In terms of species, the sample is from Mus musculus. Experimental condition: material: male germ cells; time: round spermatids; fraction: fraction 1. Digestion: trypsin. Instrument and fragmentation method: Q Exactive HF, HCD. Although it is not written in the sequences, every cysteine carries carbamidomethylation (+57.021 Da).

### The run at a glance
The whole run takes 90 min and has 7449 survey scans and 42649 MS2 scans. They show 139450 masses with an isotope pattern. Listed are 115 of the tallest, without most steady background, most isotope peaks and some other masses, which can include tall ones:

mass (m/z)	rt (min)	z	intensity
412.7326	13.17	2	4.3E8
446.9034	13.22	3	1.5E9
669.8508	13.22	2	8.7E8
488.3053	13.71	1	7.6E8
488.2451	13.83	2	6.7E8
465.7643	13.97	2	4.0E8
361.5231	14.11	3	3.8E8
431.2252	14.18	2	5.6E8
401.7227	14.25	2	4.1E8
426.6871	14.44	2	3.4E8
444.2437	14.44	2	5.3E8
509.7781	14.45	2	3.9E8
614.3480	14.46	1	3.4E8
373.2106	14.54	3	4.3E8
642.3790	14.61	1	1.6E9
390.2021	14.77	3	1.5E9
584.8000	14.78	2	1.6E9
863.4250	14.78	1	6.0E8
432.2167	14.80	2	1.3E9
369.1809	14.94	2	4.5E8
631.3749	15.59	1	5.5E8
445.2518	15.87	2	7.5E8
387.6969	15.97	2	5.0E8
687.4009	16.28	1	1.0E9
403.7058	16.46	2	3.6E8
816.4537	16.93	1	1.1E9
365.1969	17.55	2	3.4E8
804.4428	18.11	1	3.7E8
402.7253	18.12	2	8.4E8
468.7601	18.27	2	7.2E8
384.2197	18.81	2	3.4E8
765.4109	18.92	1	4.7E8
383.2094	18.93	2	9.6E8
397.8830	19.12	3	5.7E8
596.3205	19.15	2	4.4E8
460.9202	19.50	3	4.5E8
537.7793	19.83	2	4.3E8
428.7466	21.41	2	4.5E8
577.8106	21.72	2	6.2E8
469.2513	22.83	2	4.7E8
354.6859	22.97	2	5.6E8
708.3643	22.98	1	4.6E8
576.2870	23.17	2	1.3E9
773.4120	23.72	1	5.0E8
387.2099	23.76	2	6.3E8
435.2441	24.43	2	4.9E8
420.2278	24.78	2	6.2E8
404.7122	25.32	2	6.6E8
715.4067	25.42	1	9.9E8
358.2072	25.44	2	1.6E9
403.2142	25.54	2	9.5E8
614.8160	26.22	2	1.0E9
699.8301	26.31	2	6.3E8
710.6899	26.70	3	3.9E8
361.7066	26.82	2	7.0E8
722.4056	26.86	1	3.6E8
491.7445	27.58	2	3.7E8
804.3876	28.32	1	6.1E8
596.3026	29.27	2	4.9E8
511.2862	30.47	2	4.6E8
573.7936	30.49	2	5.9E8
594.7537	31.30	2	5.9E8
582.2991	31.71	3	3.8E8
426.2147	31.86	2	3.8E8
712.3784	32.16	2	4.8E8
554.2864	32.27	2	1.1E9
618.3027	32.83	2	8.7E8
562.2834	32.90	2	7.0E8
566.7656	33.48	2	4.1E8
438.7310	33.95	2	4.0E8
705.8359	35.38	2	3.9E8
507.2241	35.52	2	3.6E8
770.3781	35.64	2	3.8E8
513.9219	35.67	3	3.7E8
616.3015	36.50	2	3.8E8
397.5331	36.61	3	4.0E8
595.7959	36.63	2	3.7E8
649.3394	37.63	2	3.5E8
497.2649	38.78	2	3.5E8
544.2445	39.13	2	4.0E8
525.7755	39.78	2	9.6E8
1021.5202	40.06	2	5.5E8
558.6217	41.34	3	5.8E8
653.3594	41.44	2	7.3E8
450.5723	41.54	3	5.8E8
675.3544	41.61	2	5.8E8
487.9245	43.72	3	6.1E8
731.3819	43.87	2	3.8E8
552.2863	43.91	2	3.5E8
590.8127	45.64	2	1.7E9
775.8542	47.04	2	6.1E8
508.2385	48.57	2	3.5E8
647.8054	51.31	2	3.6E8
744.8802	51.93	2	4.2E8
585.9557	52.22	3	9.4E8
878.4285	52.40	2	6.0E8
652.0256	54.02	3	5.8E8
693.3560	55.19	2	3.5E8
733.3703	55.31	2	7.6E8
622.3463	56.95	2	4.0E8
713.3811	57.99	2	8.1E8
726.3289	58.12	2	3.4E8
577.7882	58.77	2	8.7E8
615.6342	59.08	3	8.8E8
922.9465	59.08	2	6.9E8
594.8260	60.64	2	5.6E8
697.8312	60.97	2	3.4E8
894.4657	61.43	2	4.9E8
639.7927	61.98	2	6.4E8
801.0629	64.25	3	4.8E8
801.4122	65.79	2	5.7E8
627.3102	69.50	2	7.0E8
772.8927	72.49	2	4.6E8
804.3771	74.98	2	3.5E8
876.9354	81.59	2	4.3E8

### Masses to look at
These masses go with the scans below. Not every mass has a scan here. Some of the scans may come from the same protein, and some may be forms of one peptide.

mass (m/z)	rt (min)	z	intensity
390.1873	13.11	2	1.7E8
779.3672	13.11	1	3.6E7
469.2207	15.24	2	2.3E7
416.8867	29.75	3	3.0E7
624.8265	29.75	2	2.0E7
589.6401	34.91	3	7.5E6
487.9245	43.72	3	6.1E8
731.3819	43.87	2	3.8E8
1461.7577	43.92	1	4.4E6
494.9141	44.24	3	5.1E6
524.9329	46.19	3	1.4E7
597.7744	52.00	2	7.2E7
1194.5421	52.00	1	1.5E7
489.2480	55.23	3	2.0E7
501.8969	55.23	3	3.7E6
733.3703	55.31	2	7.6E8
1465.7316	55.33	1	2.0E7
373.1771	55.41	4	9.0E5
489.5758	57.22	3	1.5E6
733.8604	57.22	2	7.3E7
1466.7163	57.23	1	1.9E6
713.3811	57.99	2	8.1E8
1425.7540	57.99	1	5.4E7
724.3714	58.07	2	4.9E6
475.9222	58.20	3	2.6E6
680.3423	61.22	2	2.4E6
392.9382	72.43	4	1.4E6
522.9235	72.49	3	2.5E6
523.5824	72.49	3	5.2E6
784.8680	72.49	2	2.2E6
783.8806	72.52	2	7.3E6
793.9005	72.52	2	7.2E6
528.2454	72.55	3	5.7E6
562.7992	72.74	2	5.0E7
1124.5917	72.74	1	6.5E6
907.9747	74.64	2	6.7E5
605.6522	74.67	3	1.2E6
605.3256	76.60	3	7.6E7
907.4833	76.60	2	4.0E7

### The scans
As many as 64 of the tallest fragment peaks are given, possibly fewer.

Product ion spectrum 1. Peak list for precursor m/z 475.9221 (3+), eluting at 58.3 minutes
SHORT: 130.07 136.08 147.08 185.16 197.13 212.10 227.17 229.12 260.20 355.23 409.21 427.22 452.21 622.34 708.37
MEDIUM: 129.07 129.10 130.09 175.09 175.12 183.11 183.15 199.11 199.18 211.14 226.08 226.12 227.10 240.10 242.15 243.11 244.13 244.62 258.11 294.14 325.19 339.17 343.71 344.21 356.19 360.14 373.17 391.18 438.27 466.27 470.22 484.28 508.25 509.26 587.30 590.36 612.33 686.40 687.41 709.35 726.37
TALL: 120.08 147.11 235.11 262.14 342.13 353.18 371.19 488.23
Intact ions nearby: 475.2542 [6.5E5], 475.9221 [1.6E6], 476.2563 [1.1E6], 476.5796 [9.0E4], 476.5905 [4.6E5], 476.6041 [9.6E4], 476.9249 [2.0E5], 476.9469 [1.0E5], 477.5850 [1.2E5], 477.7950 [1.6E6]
Annotated peaks: {"y1 +K": 147.11, "y2 +D": 262.14, "y3 +E": 391.18, "y4 +P": 488.23, "y4²⁺": 244.62, "y5 +V": 587.30, "b2 +EQ": 258.11, "b3 +L": 371.19, "b4 +I": 484.28, "b5 +Q": 612.33, "b6 +N": 726.37, "y1-H2O": 129.10, "y1-NH3": 130.09, "y2-H2O": 244.13, "y3-H2O": 373.17, "y4-H2O": 470.22, "b2-H2O": 240.10, "b3-H2O": 353.18, "b4-H2O": 466.27, "b6-H2O": 708.37, "b6-NH3": 709.35, "internal VP": 197.13, "internal PE-CO": 199.11, "internal LI-CO": 199.18, "internal PE": 227.10, "internal LI": 227.17, "internal QL": 242.15, "internal QN": 243.11, "internal PED": 342.13, "internal QLI": 355.23, "internal IQN": 356.19}
Match: EQLIQNLVPEDK
Match probability: 99%
Next best: none found

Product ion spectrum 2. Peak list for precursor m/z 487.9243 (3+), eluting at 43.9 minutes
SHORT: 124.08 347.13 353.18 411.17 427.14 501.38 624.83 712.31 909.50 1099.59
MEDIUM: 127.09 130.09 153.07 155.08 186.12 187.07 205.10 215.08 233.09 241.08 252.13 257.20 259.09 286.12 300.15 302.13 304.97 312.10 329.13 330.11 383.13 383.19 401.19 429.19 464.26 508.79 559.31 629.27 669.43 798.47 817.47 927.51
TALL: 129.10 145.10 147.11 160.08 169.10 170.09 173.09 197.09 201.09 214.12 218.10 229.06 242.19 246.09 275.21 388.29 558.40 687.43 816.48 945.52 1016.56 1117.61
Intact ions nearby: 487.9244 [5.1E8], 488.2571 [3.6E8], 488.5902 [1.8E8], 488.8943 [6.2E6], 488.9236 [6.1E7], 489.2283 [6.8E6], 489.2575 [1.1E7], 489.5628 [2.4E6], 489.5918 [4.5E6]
Annotated peaks: {"y1 +K": 147.11, "y2 +K": 275.21, "y3 +L": 388.29, "y4 +L": 501.38, "y5 +G": 558.40, "y6 +E": 687.43, "y7 +E": 816.48, "y8 +E": 945.52, "y9 +A": 1016.56, "y9²⁺": 508.79, "y10 +T": 1117.61, "y10²⁺": 559.31, "y11²⁺ +M": 624.83, "b2 +VN": 214.12, "y1-H2O": 129.10, "y1-NH3": 130.09, "y2-H2O": 257.20, "y6-H2O": 669.43, "y7-H2O": 798.47, "y8-H2O": 927.51, "y8-H2O²⁺": 464.26, "y10-H2O": 1099.59, "b2-NH3": 197.09, "a2": 186.12, "internal TA-CO": 145.10, "internal TA-H2O": 155.08, "internal TA": 173.09, "internal EG": 187.07, "internal AE": 201.09, "internal MT-CO": 205.10, "internal MT-H2O": 215.08, "internal NM-CO": 218.10, "internal MT": 233.09, "internal EE-H2O": 241.08, "internal LK": 242.19, "internal NM": 246.09, "internal EE": 259.09, "internal EGL": 300.15, "internal TAE": 302.13}
Match: VNMTAEEEGLLKK
Match probability: 99%
Next best: none found

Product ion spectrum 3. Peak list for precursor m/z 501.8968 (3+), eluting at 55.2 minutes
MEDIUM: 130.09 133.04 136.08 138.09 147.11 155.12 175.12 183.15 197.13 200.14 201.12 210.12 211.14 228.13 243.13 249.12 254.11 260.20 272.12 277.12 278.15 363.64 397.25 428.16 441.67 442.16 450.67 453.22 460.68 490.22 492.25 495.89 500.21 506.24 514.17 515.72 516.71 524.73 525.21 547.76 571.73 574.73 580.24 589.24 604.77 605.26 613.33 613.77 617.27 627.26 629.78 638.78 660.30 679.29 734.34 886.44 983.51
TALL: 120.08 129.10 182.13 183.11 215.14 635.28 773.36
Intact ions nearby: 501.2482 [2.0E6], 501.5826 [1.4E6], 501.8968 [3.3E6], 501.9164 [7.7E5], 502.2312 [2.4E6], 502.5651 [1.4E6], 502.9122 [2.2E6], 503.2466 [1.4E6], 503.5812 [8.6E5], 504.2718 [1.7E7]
Annotated peaks: {"y1 +K": 147.11, "y2 +M": 278.15, "y9²⁺": 524.73, "y10²⁺ +E": 589.24, "y11²⁺ +V": 638.78, "b2 +QV": 228.13, "y1-H2O": 129.10, "y1-NH3": 130.09, "y9-H2O²⁺": 515.72, "y10-H2O²⁺": 580.24, "y11-H2O²⁺": 629.78, "b2-H2O": 210.12, "a2": 200.14, "prec-H2O³⁺": 495.89, "Imm-Y": 136.08}
Match: QVVEGGYEVLNMK with a calcium ion in place of two protons (+37.947 Da); the site is not settled
Match probability: 40%
Next best: none found

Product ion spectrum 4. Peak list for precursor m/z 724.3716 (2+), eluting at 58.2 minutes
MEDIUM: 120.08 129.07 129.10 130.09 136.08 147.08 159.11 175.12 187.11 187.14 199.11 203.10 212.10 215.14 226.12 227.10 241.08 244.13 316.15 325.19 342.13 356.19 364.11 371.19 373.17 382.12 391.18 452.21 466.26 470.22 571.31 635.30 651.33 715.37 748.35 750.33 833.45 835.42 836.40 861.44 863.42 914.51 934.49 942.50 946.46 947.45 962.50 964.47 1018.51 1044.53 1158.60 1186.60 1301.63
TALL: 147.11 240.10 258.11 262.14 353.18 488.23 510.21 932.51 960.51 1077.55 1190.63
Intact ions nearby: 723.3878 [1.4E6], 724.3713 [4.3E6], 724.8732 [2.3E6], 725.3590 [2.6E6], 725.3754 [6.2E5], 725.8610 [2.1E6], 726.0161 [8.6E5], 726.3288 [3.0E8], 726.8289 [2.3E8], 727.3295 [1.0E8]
Annotated peaks: no assignments
Match: unknown

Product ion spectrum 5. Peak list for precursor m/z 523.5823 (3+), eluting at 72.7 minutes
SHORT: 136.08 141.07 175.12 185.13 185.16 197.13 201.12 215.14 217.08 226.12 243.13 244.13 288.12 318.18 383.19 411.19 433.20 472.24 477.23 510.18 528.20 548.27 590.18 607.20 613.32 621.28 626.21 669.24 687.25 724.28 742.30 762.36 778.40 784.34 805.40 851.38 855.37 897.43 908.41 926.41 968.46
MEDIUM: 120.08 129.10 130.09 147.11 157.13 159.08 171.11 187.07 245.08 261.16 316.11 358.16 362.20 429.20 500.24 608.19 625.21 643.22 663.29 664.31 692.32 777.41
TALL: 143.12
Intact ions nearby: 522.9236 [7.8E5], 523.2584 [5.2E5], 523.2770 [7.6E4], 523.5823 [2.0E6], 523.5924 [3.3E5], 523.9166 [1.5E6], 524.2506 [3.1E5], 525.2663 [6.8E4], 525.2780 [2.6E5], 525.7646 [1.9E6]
Annotated peaks: {"y1 +K": 147.11, "y2 +N": 261.16, "y3 +T": 362.20, "y4 +D": 477.23, "y5 +A": 548.27, "y6 +D": 663.29, "y7 +V": 762.36, "b2 +GL": 171.11, "y1-H2O": 129.10, "y1-NH3": 130.09, "y2-NH3": 244.13, "a2": 143.12, "internal LA-CO": 157.13, "internal DA-CO": 159.08, "internal LA": 185.13, "internal DA": 187.07, "internal EL-CO": 215.14, "internal DT": 217.08, "internal EL": 243.13, "internal ADT": 288.12}
Match: GLADELALVDADTNK with an aluminium ion in place of three protons (+23.958 Da) (unlocalised)
Match probability: 90%
Next best: none found

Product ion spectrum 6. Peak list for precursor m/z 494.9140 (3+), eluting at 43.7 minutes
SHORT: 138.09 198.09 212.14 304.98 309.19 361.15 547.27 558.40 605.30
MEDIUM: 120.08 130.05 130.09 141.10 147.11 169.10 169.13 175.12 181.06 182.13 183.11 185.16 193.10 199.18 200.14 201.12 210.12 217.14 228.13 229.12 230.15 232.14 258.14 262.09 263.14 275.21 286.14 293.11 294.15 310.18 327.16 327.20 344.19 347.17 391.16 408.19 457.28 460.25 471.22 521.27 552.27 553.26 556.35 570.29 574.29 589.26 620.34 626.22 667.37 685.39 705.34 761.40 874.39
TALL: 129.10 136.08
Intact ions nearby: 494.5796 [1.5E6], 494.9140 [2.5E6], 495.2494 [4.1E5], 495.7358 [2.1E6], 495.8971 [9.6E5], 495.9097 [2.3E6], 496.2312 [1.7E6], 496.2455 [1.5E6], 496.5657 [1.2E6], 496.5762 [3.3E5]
Annotated peaks: {"y1 +K": 147.11, "y2 +M[+15.9949]": 294.15, "y3 +N": 408.19, "y4 +L": 521.27, "y5 +V": 620.34, "b2 +QV": 228.13, "b3 +V": 327.20, "b6 +EGG": 570.29, "y1-H2O": 129.10, "y1-NH3": 130.09, "y2-CH4SO": 230.15, "y3-CH4SO": 344.19, "y3-NH3": 391.16, "y4-CH4SO": 457.28, "y5-CH4SO": 556.35, "y6-CH4SO": 685.39, "b2-H2O": 210.12, "b3-H2O": 309.19, "b3-NH3": 310.18, "b6-H2O": 552.27, "b6-NH3": 553.26, "a2": 200.14, "internal VE-CO": 201.12, "internal VE": 229.12, "internal NM[+15.9949]": 262.09, "internal VEG": 286.14, "internal YE": 293.11, "Imm-Y": 136.08}
Match: QVVEGGYEVLNM[+15.9949]K isolated at M+1
Match probability: 99%
Next best: none found

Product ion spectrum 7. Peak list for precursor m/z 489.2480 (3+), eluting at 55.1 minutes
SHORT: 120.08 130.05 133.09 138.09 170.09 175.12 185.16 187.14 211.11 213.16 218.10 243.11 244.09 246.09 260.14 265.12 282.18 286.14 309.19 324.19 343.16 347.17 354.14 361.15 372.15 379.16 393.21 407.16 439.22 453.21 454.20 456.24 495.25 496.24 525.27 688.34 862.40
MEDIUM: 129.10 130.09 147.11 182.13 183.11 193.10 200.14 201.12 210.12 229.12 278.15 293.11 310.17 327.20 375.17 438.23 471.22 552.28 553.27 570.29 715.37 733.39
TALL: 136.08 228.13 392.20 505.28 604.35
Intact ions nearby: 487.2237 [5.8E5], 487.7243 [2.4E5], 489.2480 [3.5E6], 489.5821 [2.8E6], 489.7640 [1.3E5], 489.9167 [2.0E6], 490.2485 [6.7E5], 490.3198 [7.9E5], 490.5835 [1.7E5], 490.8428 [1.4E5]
Annotated peaks: {"y1 +K": 147.11, "y2 +M": 278.15, "y3 +N": 392.20, "y4 +L": 505.28, "y5 +V": 604.35, "y6 +E": 733.39, "b2 +QV": 228.13, "b3 +V": 327.20, "b4 +E": 456.24, "b6 +GG": 570.29, "b8 +YE": 862.40, "y1-H2O": 129.10, "y1-NH3": 130.09, "y2-H2O": 260.14, "y3-NH3": 375.17, "y6-H2O": 715.37, "b2-H2O": 210.12, "b2-NH3": 211.11, "b3-H2O": 309.19, "b3-NH3": 310.17, "b4-H2O": 438.23, "b5-H2O": 495.25, "b6-H2O": 552.28, "a2": 200.14, "internal VL-CO": 185.16, "internal VE-CO": 201.12, "internal VL": 213.16, "internal NM-CO": 218.10, "internal VE": 229.12, "internal EGG": 244.09, "internal NM": 246.09, "internal YE-CO": 265.12, "internal VEG": 286.14, "internal YE": 293.11, "internal VEGG": 343.16, "internal EGGY": 407.16, "Imm-Y": 136.08}
Match: QVVEGGYEVLNMK
Match probability: 99%
Next best: none found

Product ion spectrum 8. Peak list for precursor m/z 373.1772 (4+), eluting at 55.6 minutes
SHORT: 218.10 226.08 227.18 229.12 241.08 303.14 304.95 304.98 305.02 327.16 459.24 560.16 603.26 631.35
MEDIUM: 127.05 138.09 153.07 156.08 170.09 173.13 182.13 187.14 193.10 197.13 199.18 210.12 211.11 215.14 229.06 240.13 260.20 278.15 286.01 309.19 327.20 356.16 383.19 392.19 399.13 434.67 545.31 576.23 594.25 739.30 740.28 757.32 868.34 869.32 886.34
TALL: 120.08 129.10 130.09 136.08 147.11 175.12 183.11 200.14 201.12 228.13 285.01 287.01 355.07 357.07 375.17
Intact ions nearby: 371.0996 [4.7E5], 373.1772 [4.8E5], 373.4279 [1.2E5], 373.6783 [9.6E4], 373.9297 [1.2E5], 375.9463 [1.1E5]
Compared with scan 7, the neutral mass is about 23.96 Da heavier. Recurring here: scan 7's b2, b3, y1, y2 and y3. Moved by the same mass: scan 7's b6 to 594.25, b8 to 886.34.
Annotated peaks: {"y1 +K": 147.11, "y2 +M": 278.15, "y3 +N": 392.19, "b2 +QV": 228.13, "b3 +V": 327.20, "b6 +E[+23.9581]GG": 594.25, "b7 +Y": 757.32, "b8 +E": 886.34, "y1-H2O": 129.10, "y1-NH3": 130.09, "y3-NH3": 375.17, "b2-H2O": 210.12, "b2-NH3": 211.11, "b3-H2O": 309.19, "b6-H2O": 576.23, "b7-H2O": 739.30, "b7-NH3": 740.28, "b8-H2O": 868.34, "b8-NH3": 869.32, "a2": 200.14, "Imm-Y": 136.08}
Match: QVVEGGYEVLNMK, carrying an aluminium ion in place of three protons (+23.958 Da) at an undetermined site
Match probability: 90%
Next best: none found

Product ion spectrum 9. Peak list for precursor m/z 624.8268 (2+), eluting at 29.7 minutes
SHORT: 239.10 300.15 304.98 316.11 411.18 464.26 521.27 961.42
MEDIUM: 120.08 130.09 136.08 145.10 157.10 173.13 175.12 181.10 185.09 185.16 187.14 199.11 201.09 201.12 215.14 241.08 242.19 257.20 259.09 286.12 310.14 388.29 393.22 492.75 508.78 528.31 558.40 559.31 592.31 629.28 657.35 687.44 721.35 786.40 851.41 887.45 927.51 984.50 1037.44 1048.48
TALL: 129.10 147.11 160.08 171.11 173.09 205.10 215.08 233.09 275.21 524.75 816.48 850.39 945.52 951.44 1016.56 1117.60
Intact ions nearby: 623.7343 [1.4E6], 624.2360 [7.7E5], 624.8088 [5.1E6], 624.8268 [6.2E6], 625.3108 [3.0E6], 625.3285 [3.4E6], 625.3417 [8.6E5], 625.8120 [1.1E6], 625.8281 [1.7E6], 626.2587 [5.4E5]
Compared with scan 2, this peptide measures about 213.11 Da lighter. Shared peaks include that scan's y5, y6, y7, y8, y9, y9²⁺, y10 and y10²⁺.
Annotated peaks: {"y1 +K": 147.11, "y2 +K": 275.21, "y3 +L": 388.29, "y5 +GL": 558.40, "y6 +E": 687.44, "y7 +E": 816.48, "y8 +E": 945.52, "y9 +A": 1016.56, "y9²⁺": 508.78, "y10 +T": 1117.60, "y10²⁺": 559.31, "b2 +MT": 233.09, "y1-H2O": 129.10, "y1-NH3": 130.09, "y2-H2O": 257.20, "y8-H2O": 927.51, "y8-H2O²⁺": 464.26, "b2-H2O": 215.08, "b3-H2O": 286.12, "a2": 205.10, "internal EGL": 300.15, "internal EEG": 316.11}
Match: MTAEEEGLLKK
Match probability: 99%
Next best: none found

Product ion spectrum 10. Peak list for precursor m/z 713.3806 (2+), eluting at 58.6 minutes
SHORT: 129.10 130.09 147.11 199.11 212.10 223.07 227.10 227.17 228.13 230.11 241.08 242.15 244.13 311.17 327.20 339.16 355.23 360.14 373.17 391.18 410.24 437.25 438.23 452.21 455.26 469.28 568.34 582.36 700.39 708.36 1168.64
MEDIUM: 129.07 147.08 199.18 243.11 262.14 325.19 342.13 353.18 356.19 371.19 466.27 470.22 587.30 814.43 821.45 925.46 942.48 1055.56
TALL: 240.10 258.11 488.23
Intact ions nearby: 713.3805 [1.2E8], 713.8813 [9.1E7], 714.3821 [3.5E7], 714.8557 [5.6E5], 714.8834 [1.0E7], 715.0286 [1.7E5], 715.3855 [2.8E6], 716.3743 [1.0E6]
Same neutral mass as scan 1, at another charge and at about the same time. Recurring here: scan 1's b2, b3, y1, y2, y3, y4 and y5.
Annotated peaks: {"y1 +K": 147.11, "y2 +D": 262.14, "y3 +E": 391.18, "y4 +P": 488.23, "y5 +V": 587.30, "y6 +L": 700.39, "y7 +N": 814.43, "y8 +Q": 942.48, "b2 +EQ": 258.11, "b3 +L": 371.19, "y1-H2O": 129.10, "y1-NH3": 130.09, "y2-H2O": 244.13, "y3-H2O": 373.17, "y4-H2O": 470.22, "y8-NH3": 925.46, "b2-H2O": 240.10, "b2-NH3": 241.08, "b3-H2O": 353.18, "b4-H2O": 466.27, "b6-H2O": 708.36, "b7-H2O": 821.45, "a2": 230.11, "internal PE-CO": 199.11, "internal LI-CO": 199.18, "internal PE": 227.10, "internal LI": 227.17, "internal NL": 228.13, "internal QL": 242.15, "internal QN": 243.11, "internal NLV": 327.20, "internal PED": 342.13, "internal QLI": 355.23, "internal IQN": 356.19, "internal QNLV": 455.26, "internal LIQN": 469.28}
Match: EQLIQNLVPEDK
Match probability: 99%
Next best: none found

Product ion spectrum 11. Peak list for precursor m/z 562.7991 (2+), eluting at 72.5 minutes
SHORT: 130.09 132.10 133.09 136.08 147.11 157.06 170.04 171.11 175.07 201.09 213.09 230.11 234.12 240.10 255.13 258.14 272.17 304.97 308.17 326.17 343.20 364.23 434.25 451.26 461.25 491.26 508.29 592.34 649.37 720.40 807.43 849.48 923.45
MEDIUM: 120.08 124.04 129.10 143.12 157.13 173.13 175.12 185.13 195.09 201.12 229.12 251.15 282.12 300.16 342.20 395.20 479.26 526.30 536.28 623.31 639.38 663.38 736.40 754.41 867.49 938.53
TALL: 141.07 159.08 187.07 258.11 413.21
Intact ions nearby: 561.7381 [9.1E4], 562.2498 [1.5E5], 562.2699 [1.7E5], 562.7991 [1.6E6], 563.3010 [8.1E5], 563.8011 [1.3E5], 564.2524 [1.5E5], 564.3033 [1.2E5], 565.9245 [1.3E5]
Annotated peaks: {"y1 +L": 132.10, "y4 +HGS": 413.21, "y5 +L": 526.30, "y6 +L": 639.38, "y7 +D": 754.41, "y8 +L": 867.49, "y8²⁺": 434.25, "y9 +A": 938.53, "b2 +GE": 187.07, "b3 +A": 258.11, "y2-H2O": 201.12, "y3-H2O": 258.14, "y4-H2O": 395.20, "y5-H2O": 508.29, "y7-H2O": 736.40, "y8-H2O": 849.48, "b3-H2O": 240.10, "a2": 159.08, "a3": 230.11, "internal AL-CO": 157.13, "internal AL": 185.13, "internal HG": 195.09, "internal EA": 201.09, "internal LD": 229.12, "internal LH": 251.15, "internal HGS": 282.12, "internal ALD": 300.16, "internal LHG": 308.17, "internal LDL": 342.20, "internal LLH": 364.23, "internal DLLH": 479.26}
Match: GEALDLLHGSL
Match probability: 99%
Next best: none found

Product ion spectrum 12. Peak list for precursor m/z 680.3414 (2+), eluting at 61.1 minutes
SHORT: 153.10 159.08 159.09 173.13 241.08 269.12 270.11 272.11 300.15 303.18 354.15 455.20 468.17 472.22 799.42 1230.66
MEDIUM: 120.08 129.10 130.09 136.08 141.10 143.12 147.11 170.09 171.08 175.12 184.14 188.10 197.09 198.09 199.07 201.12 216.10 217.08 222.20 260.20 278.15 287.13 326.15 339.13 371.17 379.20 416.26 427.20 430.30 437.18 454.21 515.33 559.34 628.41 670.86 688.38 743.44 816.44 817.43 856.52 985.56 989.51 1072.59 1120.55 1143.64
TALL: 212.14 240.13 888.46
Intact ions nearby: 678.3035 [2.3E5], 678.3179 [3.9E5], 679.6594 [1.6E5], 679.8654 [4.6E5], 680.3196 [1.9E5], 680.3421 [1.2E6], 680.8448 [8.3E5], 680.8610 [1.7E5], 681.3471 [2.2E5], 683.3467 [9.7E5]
Annotated peaks: {"y1 +K": 147.11, "y2 +L": 260.20, "y4 +GL": 430.30, "y5 +E": 559.34, "y6 +E": 688.38, "y7 +E": 817.43, "y8 +A": 888.46, "y9 +T": 989.51, "y10 +M": 1120.55, "b2 +[+26.0157]-VN": 240.13, "b3 +M": 371.17, "b4 +T": 472.22, "y1-H2O": 129.10, "y1-NH3": 130.09, "y7-H2O": 799.42, "b3-NH3": 354.15, "b4-H2O": 454.21, "b4-NH3": 455.20, "a2": 212.14, "internal EGL": 300.15}
Match: [+26.0157]-VNMTAEEEGLLK
Match probability: 85%
Next best: none found

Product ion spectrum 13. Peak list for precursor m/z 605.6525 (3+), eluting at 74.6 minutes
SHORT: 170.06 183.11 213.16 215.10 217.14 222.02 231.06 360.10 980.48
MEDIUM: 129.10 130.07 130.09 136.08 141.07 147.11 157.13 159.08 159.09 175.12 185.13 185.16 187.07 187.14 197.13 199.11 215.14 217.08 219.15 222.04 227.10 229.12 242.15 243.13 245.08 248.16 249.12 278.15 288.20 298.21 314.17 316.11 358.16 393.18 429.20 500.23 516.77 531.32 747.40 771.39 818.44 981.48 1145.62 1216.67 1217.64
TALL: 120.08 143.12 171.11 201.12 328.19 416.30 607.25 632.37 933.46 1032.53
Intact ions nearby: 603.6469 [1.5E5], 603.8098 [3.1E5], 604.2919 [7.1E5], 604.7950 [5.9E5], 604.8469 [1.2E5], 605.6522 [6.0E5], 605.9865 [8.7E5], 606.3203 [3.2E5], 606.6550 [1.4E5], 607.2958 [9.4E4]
Annotated peaks: {"y1 +R": 175.12, "y2 +L": 288.20, "y3 +K": 416.30, "y4 +N[+0.9840]": 531.32, "y5 +T": 632.37, "y6 +D": 747.40, "y7 +A": 818.44, "y8 +D": 933.46, "y9 +V": 1032.53, "y9²⁺": 516.77, "y10 +L": 1145.62, "b2 +GL": 171.11, "b3 +A": 242.15, "a2": 143.12, "internal LA-CO": 157.13, "internal AD-CO": 159.08, "internal LA": 185.13, "internal LV-CO": 185.16, "internal AD": 187.07, "internal LV": 213.16, "internal VD": 215.10, "internal EL-CO": 215.14, "internal DT": 217.08, "internal EL": 243.13, "internal DE": 245.08, "internal LAL": 298.21, "internal ELA": 314.17, "internal ADE": 316.11, "internal LVD": 328.19, "internal DEL": 358.16, "internal LADE": 429.20}
Match: GLADELALVDADTN[+0.9840]KLR
Match probability: 99%
Next best: none found

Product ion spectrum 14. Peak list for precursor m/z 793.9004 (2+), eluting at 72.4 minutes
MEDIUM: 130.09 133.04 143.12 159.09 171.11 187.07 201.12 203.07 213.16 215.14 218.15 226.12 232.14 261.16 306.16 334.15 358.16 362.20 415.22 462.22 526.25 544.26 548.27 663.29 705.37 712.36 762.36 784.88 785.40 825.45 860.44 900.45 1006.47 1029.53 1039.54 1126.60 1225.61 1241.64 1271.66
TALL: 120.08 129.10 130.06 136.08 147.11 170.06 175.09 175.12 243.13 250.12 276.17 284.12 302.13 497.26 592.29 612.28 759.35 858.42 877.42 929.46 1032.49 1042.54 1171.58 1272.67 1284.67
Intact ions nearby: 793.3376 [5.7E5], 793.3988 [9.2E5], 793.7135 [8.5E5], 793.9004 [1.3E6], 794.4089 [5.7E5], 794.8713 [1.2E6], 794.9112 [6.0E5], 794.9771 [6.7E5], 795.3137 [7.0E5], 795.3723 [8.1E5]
Annotated peaks: {"y1 +R": 175.12, "y2 +G": 232.14, "y4 +QH": 497.26, "y5 +D": 612.28, "y6 +F": 759.35, "y7 +V": 858.42, "y8 +A": 929.46, "y9 +L": 1042.54, "y10 +E": 1171.58, "y11 +L": 1284.67, "b2 +DS": 203.07, "b3 +V": 302.13, "b4 +L": 415.22, "b5 +E": 544.26, "b3-H2O": 284.12, "b5-H2O": 526.25, "internal AV-CO": 143.12, "internal AV": 171.11, "internal VL": 213.16, "internal LE-CO": 215.14, "internal LE": 243.13, "Imm-F": 120.08}
Match: DSVLELAVFDQHGR isolated at M+1
Match probability: 90%
Next best: none found
Probable second peptide in the scan: [+42.0106]-GLADELALVDADTNK, 2+, precursor 793.90. Ions: y1 147.11, y2 261.16, y3 362.20, y5 548.27, y6 663.29, y7 762.36

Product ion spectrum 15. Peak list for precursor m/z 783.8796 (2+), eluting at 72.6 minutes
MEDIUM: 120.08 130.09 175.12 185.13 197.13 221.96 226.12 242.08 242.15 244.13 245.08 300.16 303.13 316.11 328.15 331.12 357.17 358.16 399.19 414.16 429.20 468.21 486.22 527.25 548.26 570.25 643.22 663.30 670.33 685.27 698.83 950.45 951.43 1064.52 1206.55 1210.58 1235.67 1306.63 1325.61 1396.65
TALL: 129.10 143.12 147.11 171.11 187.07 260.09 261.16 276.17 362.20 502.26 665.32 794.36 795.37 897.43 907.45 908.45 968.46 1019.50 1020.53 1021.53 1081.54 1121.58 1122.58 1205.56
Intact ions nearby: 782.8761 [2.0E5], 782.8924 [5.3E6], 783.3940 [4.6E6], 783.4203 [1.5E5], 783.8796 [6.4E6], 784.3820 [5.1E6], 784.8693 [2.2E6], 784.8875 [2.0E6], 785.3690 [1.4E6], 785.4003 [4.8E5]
Relative to scan 5, the neutral mass is about 1.98 Da lighter. Shared peaks include that scan's b2, y1, y2, y3 and y5.
Annotated peaks: {"y1 +K": 147.11, "y2 +N": 261.16, "y3 +T": 362.20, "y5 +AD": 548.26, "y6 +D[+21.9819]": 685.27, "y8 +LV": 897.43, "y9 +A": 968.46, "y10 +L": 1081.54, "y11 +E": 1210.58, "y12 +D": 1325.61, "y12²⁺": 663.30, "y13 +A": 1396.65, "y13²⁺": 698.83, "b2 +GL": 171.11, "b3 +A": 242.15, "b4 +D": 357.17, "b5 +E": 486.22, "b7 +LA": 670.33, "b10 +LVD[+21.9819]": 1019.50, "b12 +AD": 1205.56, "y1-H2O": 129.10, "y1-NH3": 130.09, "y2-NH3": 244.13, "y9-H2O": 950.45, "y9-NH3": 951.43, "y10-NH3": 1064.52, "b5-H2O": 468.21, "a2": 143.12, "internal LA": 185.13, "internal AD": 187.07, "internal DE": 245.08, "internal LAD": 300.16, "internal ADE": 316.11, "internal DTN": 331.12, "internal DEL": 358.16, "internal LADE": 429.20}
Match: GLADELALVDADTNK with a sodium ion in place of a proton (+21.982 Da); the site is not settled
Match probability: 90%
Next best: none found

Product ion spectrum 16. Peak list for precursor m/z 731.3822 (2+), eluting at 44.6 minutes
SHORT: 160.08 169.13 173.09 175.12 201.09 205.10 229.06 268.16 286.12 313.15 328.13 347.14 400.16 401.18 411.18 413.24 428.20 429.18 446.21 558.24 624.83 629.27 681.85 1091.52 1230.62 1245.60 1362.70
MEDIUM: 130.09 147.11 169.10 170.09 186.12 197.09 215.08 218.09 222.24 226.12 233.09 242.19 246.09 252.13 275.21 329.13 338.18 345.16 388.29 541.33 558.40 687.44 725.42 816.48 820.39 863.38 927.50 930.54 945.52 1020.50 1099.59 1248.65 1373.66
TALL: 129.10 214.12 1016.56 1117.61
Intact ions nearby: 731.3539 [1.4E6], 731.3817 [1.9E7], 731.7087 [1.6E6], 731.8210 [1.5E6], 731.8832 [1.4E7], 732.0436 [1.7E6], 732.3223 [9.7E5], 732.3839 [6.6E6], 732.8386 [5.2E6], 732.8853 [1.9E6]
The same neutral mass as scan 2, in a different charge state. The peaks in common include that scan's y3, y5, y6, y7, y8, y9, y10 and y11²⁺.
Annotated peaks: {"y1 +K": 147.11, "y2 +K": 275.21, "y3 +L": 388.29, "y5 +GL": 558.40, "y6 +E": 687.44, "y7 +E": 816.48, "y8 +E": 945.52, "y9 +A": 1016.56, "y10 +T": 1117.61, "y11 +M": 1248.65, "y11²⁺": 624.83, "y12 +N": 1362.70, "y12²⁺": 681.85, "b2 +VN": 214.12, "b3 +M": 345.16, "b4 +T": 446.21, "y1-H2O": 129.10, "y1-NH3": 130.09, "y8-H2O": 927.50, "y10-H2O": 1099.59, "b2-NH3": 197.09, "b3-NH3": 328.13, "b4-H2O": 428.20, "b4-NH3": 429.18, "a2": 186.12, "internal TA": 173.09, "internal AE": 201.09, "internal MT-CO": 205.10, "internal MT-H2O": 215.08, "internal NM-CO": 218.09, "internal MT": 233.09, "internal LK": 242.19, "internal NM": 246.09, "internal NMT-H2O": 329.13, "internal NMT": 347.14, "internal EGLL": 413.24}
Match: VNMTAEEEGLLKK
Match probability: 99%
Next best: none found

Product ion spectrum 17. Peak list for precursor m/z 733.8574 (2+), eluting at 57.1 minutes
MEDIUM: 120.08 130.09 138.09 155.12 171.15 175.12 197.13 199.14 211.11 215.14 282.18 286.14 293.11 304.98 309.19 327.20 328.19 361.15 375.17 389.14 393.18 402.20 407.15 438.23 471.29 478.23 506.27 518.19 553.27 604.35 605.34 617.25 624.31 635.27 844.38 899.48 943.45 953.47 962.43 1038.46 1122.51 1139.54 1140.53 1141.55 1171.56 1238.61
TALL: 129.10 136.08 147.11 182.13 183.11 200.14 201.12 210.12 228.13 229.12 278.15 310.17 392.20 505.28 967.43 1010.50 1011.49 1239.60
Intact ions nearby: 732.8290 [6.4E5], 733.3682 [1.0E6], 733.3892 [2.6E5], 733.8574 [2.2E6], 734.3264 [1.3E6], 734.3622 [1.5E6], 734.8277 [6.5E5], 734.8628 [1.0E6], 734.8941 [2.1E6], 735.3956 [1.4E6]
Against scan 7, the neutral mass is about 0.98 Da heavier. The peaks in common include that scan's b2, b3, y1 and y2. Moved by the same mass: that scan's y3 to 393.18, y4 to 506.27, y5 to 605.34.
Annotated peaks: {"y1 +K": 147.11, "y2 +M": 278.15, "y3 +N[+0.9840]": 393.18, "y4 +L": 506.27, "y5 +V": 605.34, "y9": 1011.49, "y10 +E": 1140.53, "y11 +V": 1239.60, "b2 +QV": 228.13, "b3 +V": 327.20, "y1-H2O": 129.10, "y1-NH3": 130.09, "y3-H2O": 375.17, "y10-H2O": 1122.51, "b2-H2O": 210.12, "b2-NH3": 211.11, "b3-H2O": 309.19, "b3-NH3": 310.17, "b4-H2O": 438.23, "b6-NH3": 553.27, "b8-H2O": 844.38, "b9-H2O": 943.45, "b11-H2O": 1171.56, "a2": 200.14, "internal VV-CO": 171.15, "internal VV": 199.14, "internal VE-CO": 201.12, "internal VE": 229.12, "internal VEG": 286.14, "internal YE": 293.11, "internal VVE": 328.19, "internal EGGY": 407.15, "Imm-Y": 136.08}
Match: QVVEGGYEVLN[+0.9840]MK
Match probability: 85%
Next best: QVVEGGYEVLNMK isolated at M+1 (15%)

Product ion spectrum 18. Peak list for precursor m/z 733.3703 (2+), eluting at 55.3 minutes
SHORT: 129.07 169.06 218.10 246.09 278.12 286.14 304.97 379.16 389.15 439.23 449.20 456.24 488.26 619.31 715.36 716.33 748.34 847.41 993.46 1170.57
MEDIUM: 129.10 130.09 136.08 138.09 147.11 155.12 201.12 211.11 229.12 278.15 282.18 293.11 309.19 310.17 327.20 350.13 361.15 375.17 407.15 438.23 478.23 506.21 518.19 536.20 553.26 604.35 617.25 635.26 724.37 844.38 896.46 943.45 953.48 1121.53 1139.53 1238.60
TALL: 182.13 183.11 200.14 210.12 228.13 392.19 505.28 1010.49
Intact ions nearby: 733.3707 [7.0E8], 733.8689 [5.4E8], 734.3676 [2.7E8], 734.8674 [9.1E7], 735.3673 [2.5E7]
Same neutral mass as scan 7, in a different charge state and at about the same time. Shared peaks include that scan's b2, b3, b4, y1, y2, y3, y4 and y5.
Annotated peaks: {"y1 +K": 147.11, "y2 +M": 278.15, "y3 +N": 392.19, "y4 +L": 505.28, "y5 +V": 604.35, "y7 +YE": 896.46, "y8 +G": 953.48, "y9 +G": 1010.49, "y10 +E": 1139.53, "y11 +V": 1238.60, "b2 +QV": 228.13, "b3 +V": 327.20, "b4 +E": 456.24, "y1-H2O": 129.10, "y1-NH3": 130.09, "y3-NH3": 375.17, "y4-NH3": 488.26, "y9-NH3": 993.46, "y10-H2O": 1121.53, "b2-H2O": 210.12, "b2-NH3": 211.11, "b3-H2O": 309.19, "b3-NH3": 310.17, "b4-H2O": 438.23, "b6-NH3": 553.26, "b7-NH3": 716.33, "b8-H2O": 844.38, "b9-H2O": 943.45, "b11-H2O": 1170.57, "a2": 200.14, "prec-H2O²⁺": 724.37, "internal VE-CO": 201.12, "internal NM-CO": 218.10, "internal VE": 229.12, "internal NM": 246.09, "internal VEG": 286.14, "internal YE": 293.11, "internal GYE": 350.13, "internal EGGY": 407.15, "internal GYEV": 449.20, "Imm-Y": 136.08}
Match: QVVEGGYEVLNMK
Match probability: 99%
Next best: none found

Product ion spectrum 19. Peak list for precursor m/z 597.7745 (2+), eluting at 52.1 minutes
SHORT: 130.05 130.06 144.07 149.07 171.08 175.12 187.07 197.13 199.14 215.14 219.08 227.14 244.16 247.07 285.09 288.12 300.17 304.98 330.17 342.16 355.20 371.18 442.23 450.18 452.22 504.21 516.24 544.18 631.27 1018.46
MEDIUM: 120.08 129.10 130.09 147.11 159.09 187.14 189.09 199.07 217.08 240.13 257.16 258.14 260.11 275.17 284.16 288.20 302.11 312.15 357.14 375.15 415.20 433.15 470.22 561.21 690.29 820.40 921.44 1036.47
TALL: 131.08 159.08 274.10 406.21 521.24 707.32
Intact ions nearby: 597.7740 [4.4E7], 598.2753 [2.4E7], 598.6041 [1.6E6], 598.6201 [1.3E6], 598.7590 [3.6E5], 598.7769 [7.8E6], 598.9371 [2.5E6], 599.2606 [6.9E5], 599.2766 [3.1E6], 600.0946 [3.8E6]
Annotated peaks: {"y1 +K": 147.11, "y2 +Q": 275.17, "y3 +M": 406.21, "y4 +N[+0.9840]": 521.24, "y5 +W": 707.32, "y6 +L": 820.40, "y7 +T": 921.44, "y8 +D": 1036.47, "b2 +SA": 159.08, "b3 +D": 274.10, "b4 +T": 375.15, "y1-H2O": 129.10, "y1-NH3": 130.09, "y2-H2O": 257.16, "y2-NH3": 258.14, "y4-NH3": 504.21, "y5-NH3": 690.29, "y7-H2O²⁺": 452.22, "y8-H2O": 1018.46, "b4-H2O": 357.14, "b5-H2O": 470.22, "a2": 131.08, "internal AD": 187.07, "internal TL-CO": 187.14, "internal DT-CO": 189.09, "internal TL-H2O": 197.13, "internal DT-H2O": 199.07, "internal TL": 215.14, "internal DT": 217.08, "internal N[+0.9840]M-CO": 219.08, "internal N[+0.9840]M": 247.07, "internal MQ": 260.11, "internal ADT": 288.12, "internal LW": 300.17, "internal WN[+0.9840]": 302.11, "internal DTL-H2O": 312.15, "internal DTL": 330.17, "internal LWN[+0.9840]": 415.20, "internal WN[+0.9840]M": 433.15, "internal DTLW": 516.24, "internal WN[+0.9840]MQ": 561.21, "Imm-W": 159.09}
Match: SADTLWN[+0.9840]MQK
Match probability: 99%
Next best: none found

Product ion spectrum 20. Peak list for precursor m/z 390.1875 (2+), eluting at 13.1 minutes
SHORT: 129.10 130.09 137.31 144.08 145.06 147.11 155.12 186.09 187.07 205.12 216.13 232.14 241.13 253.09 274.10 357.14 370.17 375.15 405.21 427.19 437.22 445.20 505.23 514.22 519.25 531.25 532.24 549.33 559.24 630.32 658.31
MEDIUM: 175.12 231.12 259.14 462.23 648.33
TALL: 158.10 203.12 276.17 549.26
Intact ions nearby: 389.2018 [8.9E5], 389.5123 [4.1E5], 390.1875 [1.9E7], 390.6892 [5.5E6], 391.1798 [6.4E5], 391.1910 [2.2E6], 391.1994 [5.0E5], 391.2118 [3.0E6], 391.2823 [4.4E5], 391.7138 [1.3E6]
Annotated peaks: {"y1 +R": 175.12, "y2 +T": 276.17, "y3 +E": 405.21, "y4 +G": 462.23, "y5 +S": 549.26, "y6 +V": 648.33, "b2 +MV": 231.12, "y2-NH3": 259.14, "y4-NH3": 445.20, "y5-H2O": 531.25, "y5-NH3": 532.24, "y6-H2O": 630.32, "a2": 203.12, "internal SG": 145.06, "internal GE": 187.07, "internal SGE": 274.10, "internal SGET": 375.15}
Match: MVSGETR
Match probability: 99%
Next best: none found

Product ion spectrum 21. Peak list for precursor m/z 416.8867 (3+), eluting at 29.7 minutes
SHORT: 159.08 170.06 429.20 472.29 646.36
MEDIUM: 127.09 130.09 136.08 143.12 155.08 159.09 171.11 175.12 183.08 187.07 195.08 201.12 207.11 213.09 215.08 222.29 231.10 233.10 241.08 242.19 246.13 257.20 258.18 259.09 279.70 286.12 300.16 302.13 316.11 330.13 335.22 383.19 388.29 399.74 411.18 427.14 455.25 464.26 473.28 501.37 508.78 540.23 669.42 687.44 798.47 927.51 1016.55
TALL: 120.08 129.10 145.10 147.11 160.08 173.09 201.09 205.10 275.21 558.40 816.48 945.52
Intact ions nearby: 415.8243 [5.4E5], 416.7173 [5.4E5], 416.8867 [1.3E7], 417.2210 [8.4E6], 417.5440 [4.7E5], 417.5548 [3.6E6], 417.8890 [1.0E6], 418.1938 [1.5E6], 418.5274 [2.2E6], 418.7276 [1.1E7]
The same neutral mass as scan 9, in a different charge state and at about the same time. The peaks in common include that scan's y2, y3, y5, y6, y7, y8, y9 and y9²⁺.
Annotated peaks: {"y1 +K": 147.11, "y2 +K": 275.21, "y3 +L": 388.29, "y4 +L": 501.37, "y5 +G": 558.40, "y5²⁺": 279.70, "y6 +E": 687.44, "y7 +E": 816.48, "y8 +E": 945.52, "y9 +A": 1016.55, "y9²⁺": 508.78, "b2 +MT": 233.10, "y1-H2O": 129.10, "y1-NH3": 130.09, "y2-H2O": 257.20, "y2-NH3": 258.18, "y6-H2O": 669.42, "y6-H2O²⁺": 335.22, "y7-H2O": 798.47, "y7-H2O²⁺": 399.74, "y8-H2O": 927.51, "y8-H2O²⁺": 464.26, "b2-H2O": 215.08, "b3-H2O": 286.12, "a2": 205.10, "internal EGL": 300.16, "internal TAE": 302.13, "internal EEG": 316.11, "internal AEE": 330.13, "internal EEGL": 429.20}
Match: MTAEEEGLLKK
Match probability: 99%
Next best: none found

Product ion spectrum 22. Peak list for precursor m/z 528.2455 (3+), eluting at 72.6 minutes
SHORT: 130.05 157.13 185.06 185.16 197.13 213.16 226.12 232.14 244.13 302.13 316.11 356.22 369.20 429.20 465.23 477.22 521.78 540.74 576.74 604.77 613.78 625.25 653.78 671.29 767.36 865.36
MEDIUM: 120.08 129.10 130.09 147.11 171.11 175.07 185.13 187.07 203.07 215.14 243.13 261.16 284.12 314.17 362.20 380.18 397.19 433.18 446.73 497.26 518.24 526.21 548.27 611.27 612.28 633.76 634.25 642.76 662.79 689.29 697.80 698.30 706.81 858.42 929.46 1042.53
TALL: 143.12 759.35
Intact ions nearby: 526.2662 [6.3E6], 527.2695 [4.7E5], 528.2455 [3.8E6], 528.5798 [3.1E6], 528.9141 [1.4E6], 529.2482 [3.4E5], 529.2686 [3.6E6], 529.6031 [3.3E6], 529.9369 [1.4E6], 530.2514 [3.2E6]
Relative to scan 5, the neutral mass is about 13.99 Da heavier. Shared peaks include that scan's b2, y1, y2, y3, y4 and y5.
Annotated peaks: {"y1 +K": 147.11, "y2 +N": 261.16, "y3 +T": 362.20, "y4 +D": 477.22, "y5 +A": 548.27, "y11²⁺": 613.78, "y12²⁺ +D": 671.29, "y13²⁺ +A": 706.81, "b2 +GL": 171.11, "y1-H2O": 129.10, "y1-NH3": 130.09, "y2-NH3": 244.13, "y10-NH3²⁺": 540.74, "y11-H2O²⁺": 604.77, "y12-NH3²⁺": 662.79, "y13-H2O²⁺": 697.80, "y13-NH3²⁺": 698.30, "a2": 143.12, "internal LA-CO": 157.13, "internal LA": 185.13, "internal LV-CO": 185.16, "internal AD": 187.07, "internal LV": 213.16, "internal EL-CO": 215.14, "internal EL": 243.13, "internal ELA": 314.17, "internal ADE": 316.11, "internal LADE": 429.20}
Match: GLADELALVDADTNK + a calcium ion in place of two protons (+37.947 Da) (site open)
Match probability: 90%
Next best: none found

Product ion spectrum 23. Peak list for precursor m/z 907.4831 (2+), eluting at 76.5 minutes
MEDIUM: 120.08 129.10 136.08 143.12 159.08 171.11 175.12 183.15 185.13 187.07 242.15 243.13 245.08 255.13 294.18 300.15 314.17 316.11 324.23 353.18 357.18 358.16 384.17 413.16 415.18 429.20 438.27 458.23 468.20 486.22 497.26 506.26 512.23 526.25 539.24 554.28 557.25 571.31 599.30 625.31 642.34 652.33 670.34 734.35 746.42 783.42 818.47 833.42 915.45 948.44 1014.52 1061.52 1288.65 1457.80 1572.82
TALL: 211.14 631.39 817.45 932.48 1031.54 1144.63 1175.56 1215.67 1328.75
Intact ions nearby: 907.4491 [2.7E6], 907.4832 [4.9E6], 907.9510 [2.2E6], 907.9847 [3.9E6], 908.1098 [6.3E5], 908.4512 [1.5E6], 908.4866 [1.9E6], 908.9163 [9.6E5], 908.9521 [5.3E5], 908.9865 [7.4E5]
Against scan 13, the neutral mass is about 0.98 Da lighter. The peaks in common include that scan's b2, b3 and y1. Moved by the same mass: that scan's y5 to 631.39, y6 to 746.42, y7 to 817.45, y8 to 932.48, y9 to 1031.54.
Annotated peaks: {"y1 +R": 175.12, "y5": 631.39, "y6 +D": 746.42, "y7 +A": 817.45, "y8 +D": 932.48, "y9 +V": 1031.54, "y10 +L": 1144.63, "y11 +A": 1215.67, "y12 +L": 1328.75, "y13 +E": 1457.80, "y14 +D": 1572.82, "b2 +GL": 171.11, "b3 +A": 242.15, "b4 +D": 357.18, "b5 +E": 486.22, "b6 +L": 599.30, "b7 +A": 670.34, "b8 +L": 783.42, "y8-NH3": 915.45, "y8-NH3²⁺": 458.23, "y9-NH3": 1014.52, "b5-H2O": 468.20, "b7-H2O": 652.33, "a2": 143.12, "a6": 571.31, "a7": 642.34, "internal AD-CO": 159.08, "internal LA": 185.13, "internal AD": 187.07, "internal EL": 243.13, "internal DE": 245.08, "internal LAD": 300.15, "internal ELA": 314.17, "internal ADE": 316.11, "internal DEL": 358.16, "internal LADE": 429.20}
Match: GLADELALVDADTNKLR
Match probability: 99%
Next best: none found

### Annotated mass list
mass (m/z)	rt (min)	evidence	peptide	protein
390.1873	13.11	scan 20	MVSGETR	Ldhc
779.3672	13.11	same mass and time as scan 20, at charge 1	MVSGETR	Ldhc
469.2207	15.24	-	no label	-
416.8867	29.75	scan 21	MTAEEEGLLKK	Ldhc
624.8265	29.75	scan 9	MTAEEEGLLKK	Ldhc
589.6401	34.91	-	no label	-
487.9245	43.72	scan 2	VNMTAEEEGLLKK	Ldhc
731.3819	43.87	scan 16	VNMTAEEEGLLKK	Ldhc
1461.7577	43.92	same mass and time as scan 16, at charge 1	VNMTAEEEGLLKK	Ldhc
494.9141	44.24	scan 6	QVVEGGYEVLNM[+15.9949]K isolated at M+1	Ldhc
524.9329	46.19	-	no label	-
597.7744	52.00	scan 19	SADTLWN[+0.9840]MQK	Ldhc
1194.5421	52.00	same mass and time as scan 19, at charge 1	SADTLWN[+0.9840]MQK	Ldhc
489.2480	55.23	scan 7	QVVEGGYEVLNMK	Ldhc
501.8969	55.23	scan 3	QVVEGGYEVLNMK, carrying a calcium ion in place of two protons (+37.947 Da) at an undetermined site (only a guess)	Ldhc, if the peptide is right
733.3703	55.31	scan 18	QVVEGGYEVLNMK	Ldhc
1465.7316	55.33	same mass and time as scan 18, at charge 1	QVVEGGYEVLNMK	Ldhc
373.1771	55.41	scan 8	QVVEGGYEVLNMK and an aluminium ion in place of three protons (+23.958 Da), position not fixed by the fragments	Ldhc
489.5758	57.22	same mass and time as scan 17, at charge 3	QVVEGGYEVLN[+0.9840]MK (modification uncertain)	Ldhc
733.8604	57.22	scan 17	QVVEGGYEVLN[+0.9840]MK (modification uncertain)	Ldhc
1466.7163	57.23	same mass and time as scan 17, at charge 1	QVVEGGYEVLN[+0.9840]MK (modification uncertain)	Ldhc
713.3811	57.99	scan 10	EQLIQNLVPEDK	Ldhc
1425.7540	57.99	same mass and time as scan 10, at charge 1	EQLIQNLVPEDK	Ldhc
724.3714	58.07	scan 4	no label	-
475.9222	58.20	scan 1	EQLIQNLVPEDK	Ldhc
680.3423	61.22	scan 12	[+26.0157]-VNMTAEEEGLLK	Ldhc
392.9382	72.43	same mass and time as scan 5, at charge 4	GLADELALVDADTNK plus an aluminium ion in place of three protons (+23.958 Da), site not determined	Ldhc
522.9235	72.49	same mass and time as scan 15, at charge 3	GLADELALVDADTNK, carrying a sodium ion in place of a proton (+21.982 Da) at an undetermined site	Ldhc
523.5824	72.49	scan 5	GLADELALVDADTNK + an aluminium ion in place of three protons (+23.958 Da) (site open)	Ldhc
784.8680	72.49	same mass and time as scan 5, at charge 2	GLADELALVDADTNK and an aluminium ion in place of three protons (+23.958 Da), position not fixed by the fragments	Ldhc
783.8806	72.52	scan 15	GLADELALVDADTNK with a sodium ion in place of a proton (+21.982 Da); the site is not settled	Ldhc
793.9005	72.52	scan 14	DSVLELAVFDQHGR isolated at M+1	Nup210l
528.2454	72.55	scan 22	GLADELALVDADTNK, carrying a calcium ion in place of two protons (+37.947 Da) at an undetermined site	Ldhc
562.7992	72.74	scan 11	GEALDLLHGSL	Ldhc
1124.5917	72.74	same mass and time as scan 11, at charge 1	GEALDLLHGSL	Ldhc
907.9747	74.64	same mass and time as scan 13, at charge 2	GLADELALVDADTN[+0.9840]KLR	Ldhc
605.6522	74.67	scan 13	GLADELALVDADTN[+0.9840]KLR	Ldhc
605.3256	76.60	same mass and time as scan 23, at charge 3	GLADELALVDADTNKLR	Ldhc
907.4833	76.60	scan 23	GLADELALVDADTNKLR	Ldhc

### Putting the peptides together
- Scans 1, 2, 5, 6, 7, 8, 9, 10, 11, 12, 13, 15, 16, 17, 18, 19, 20, 21, 22 and 23: 10 peptides of L-lactate dehydrogenase C chain (Ldhc, P00342). These scans cover residues 6-17, 43-70, 100-106, 233-245 and 306-328 of its 332 residues. Scan 3 may belong here too.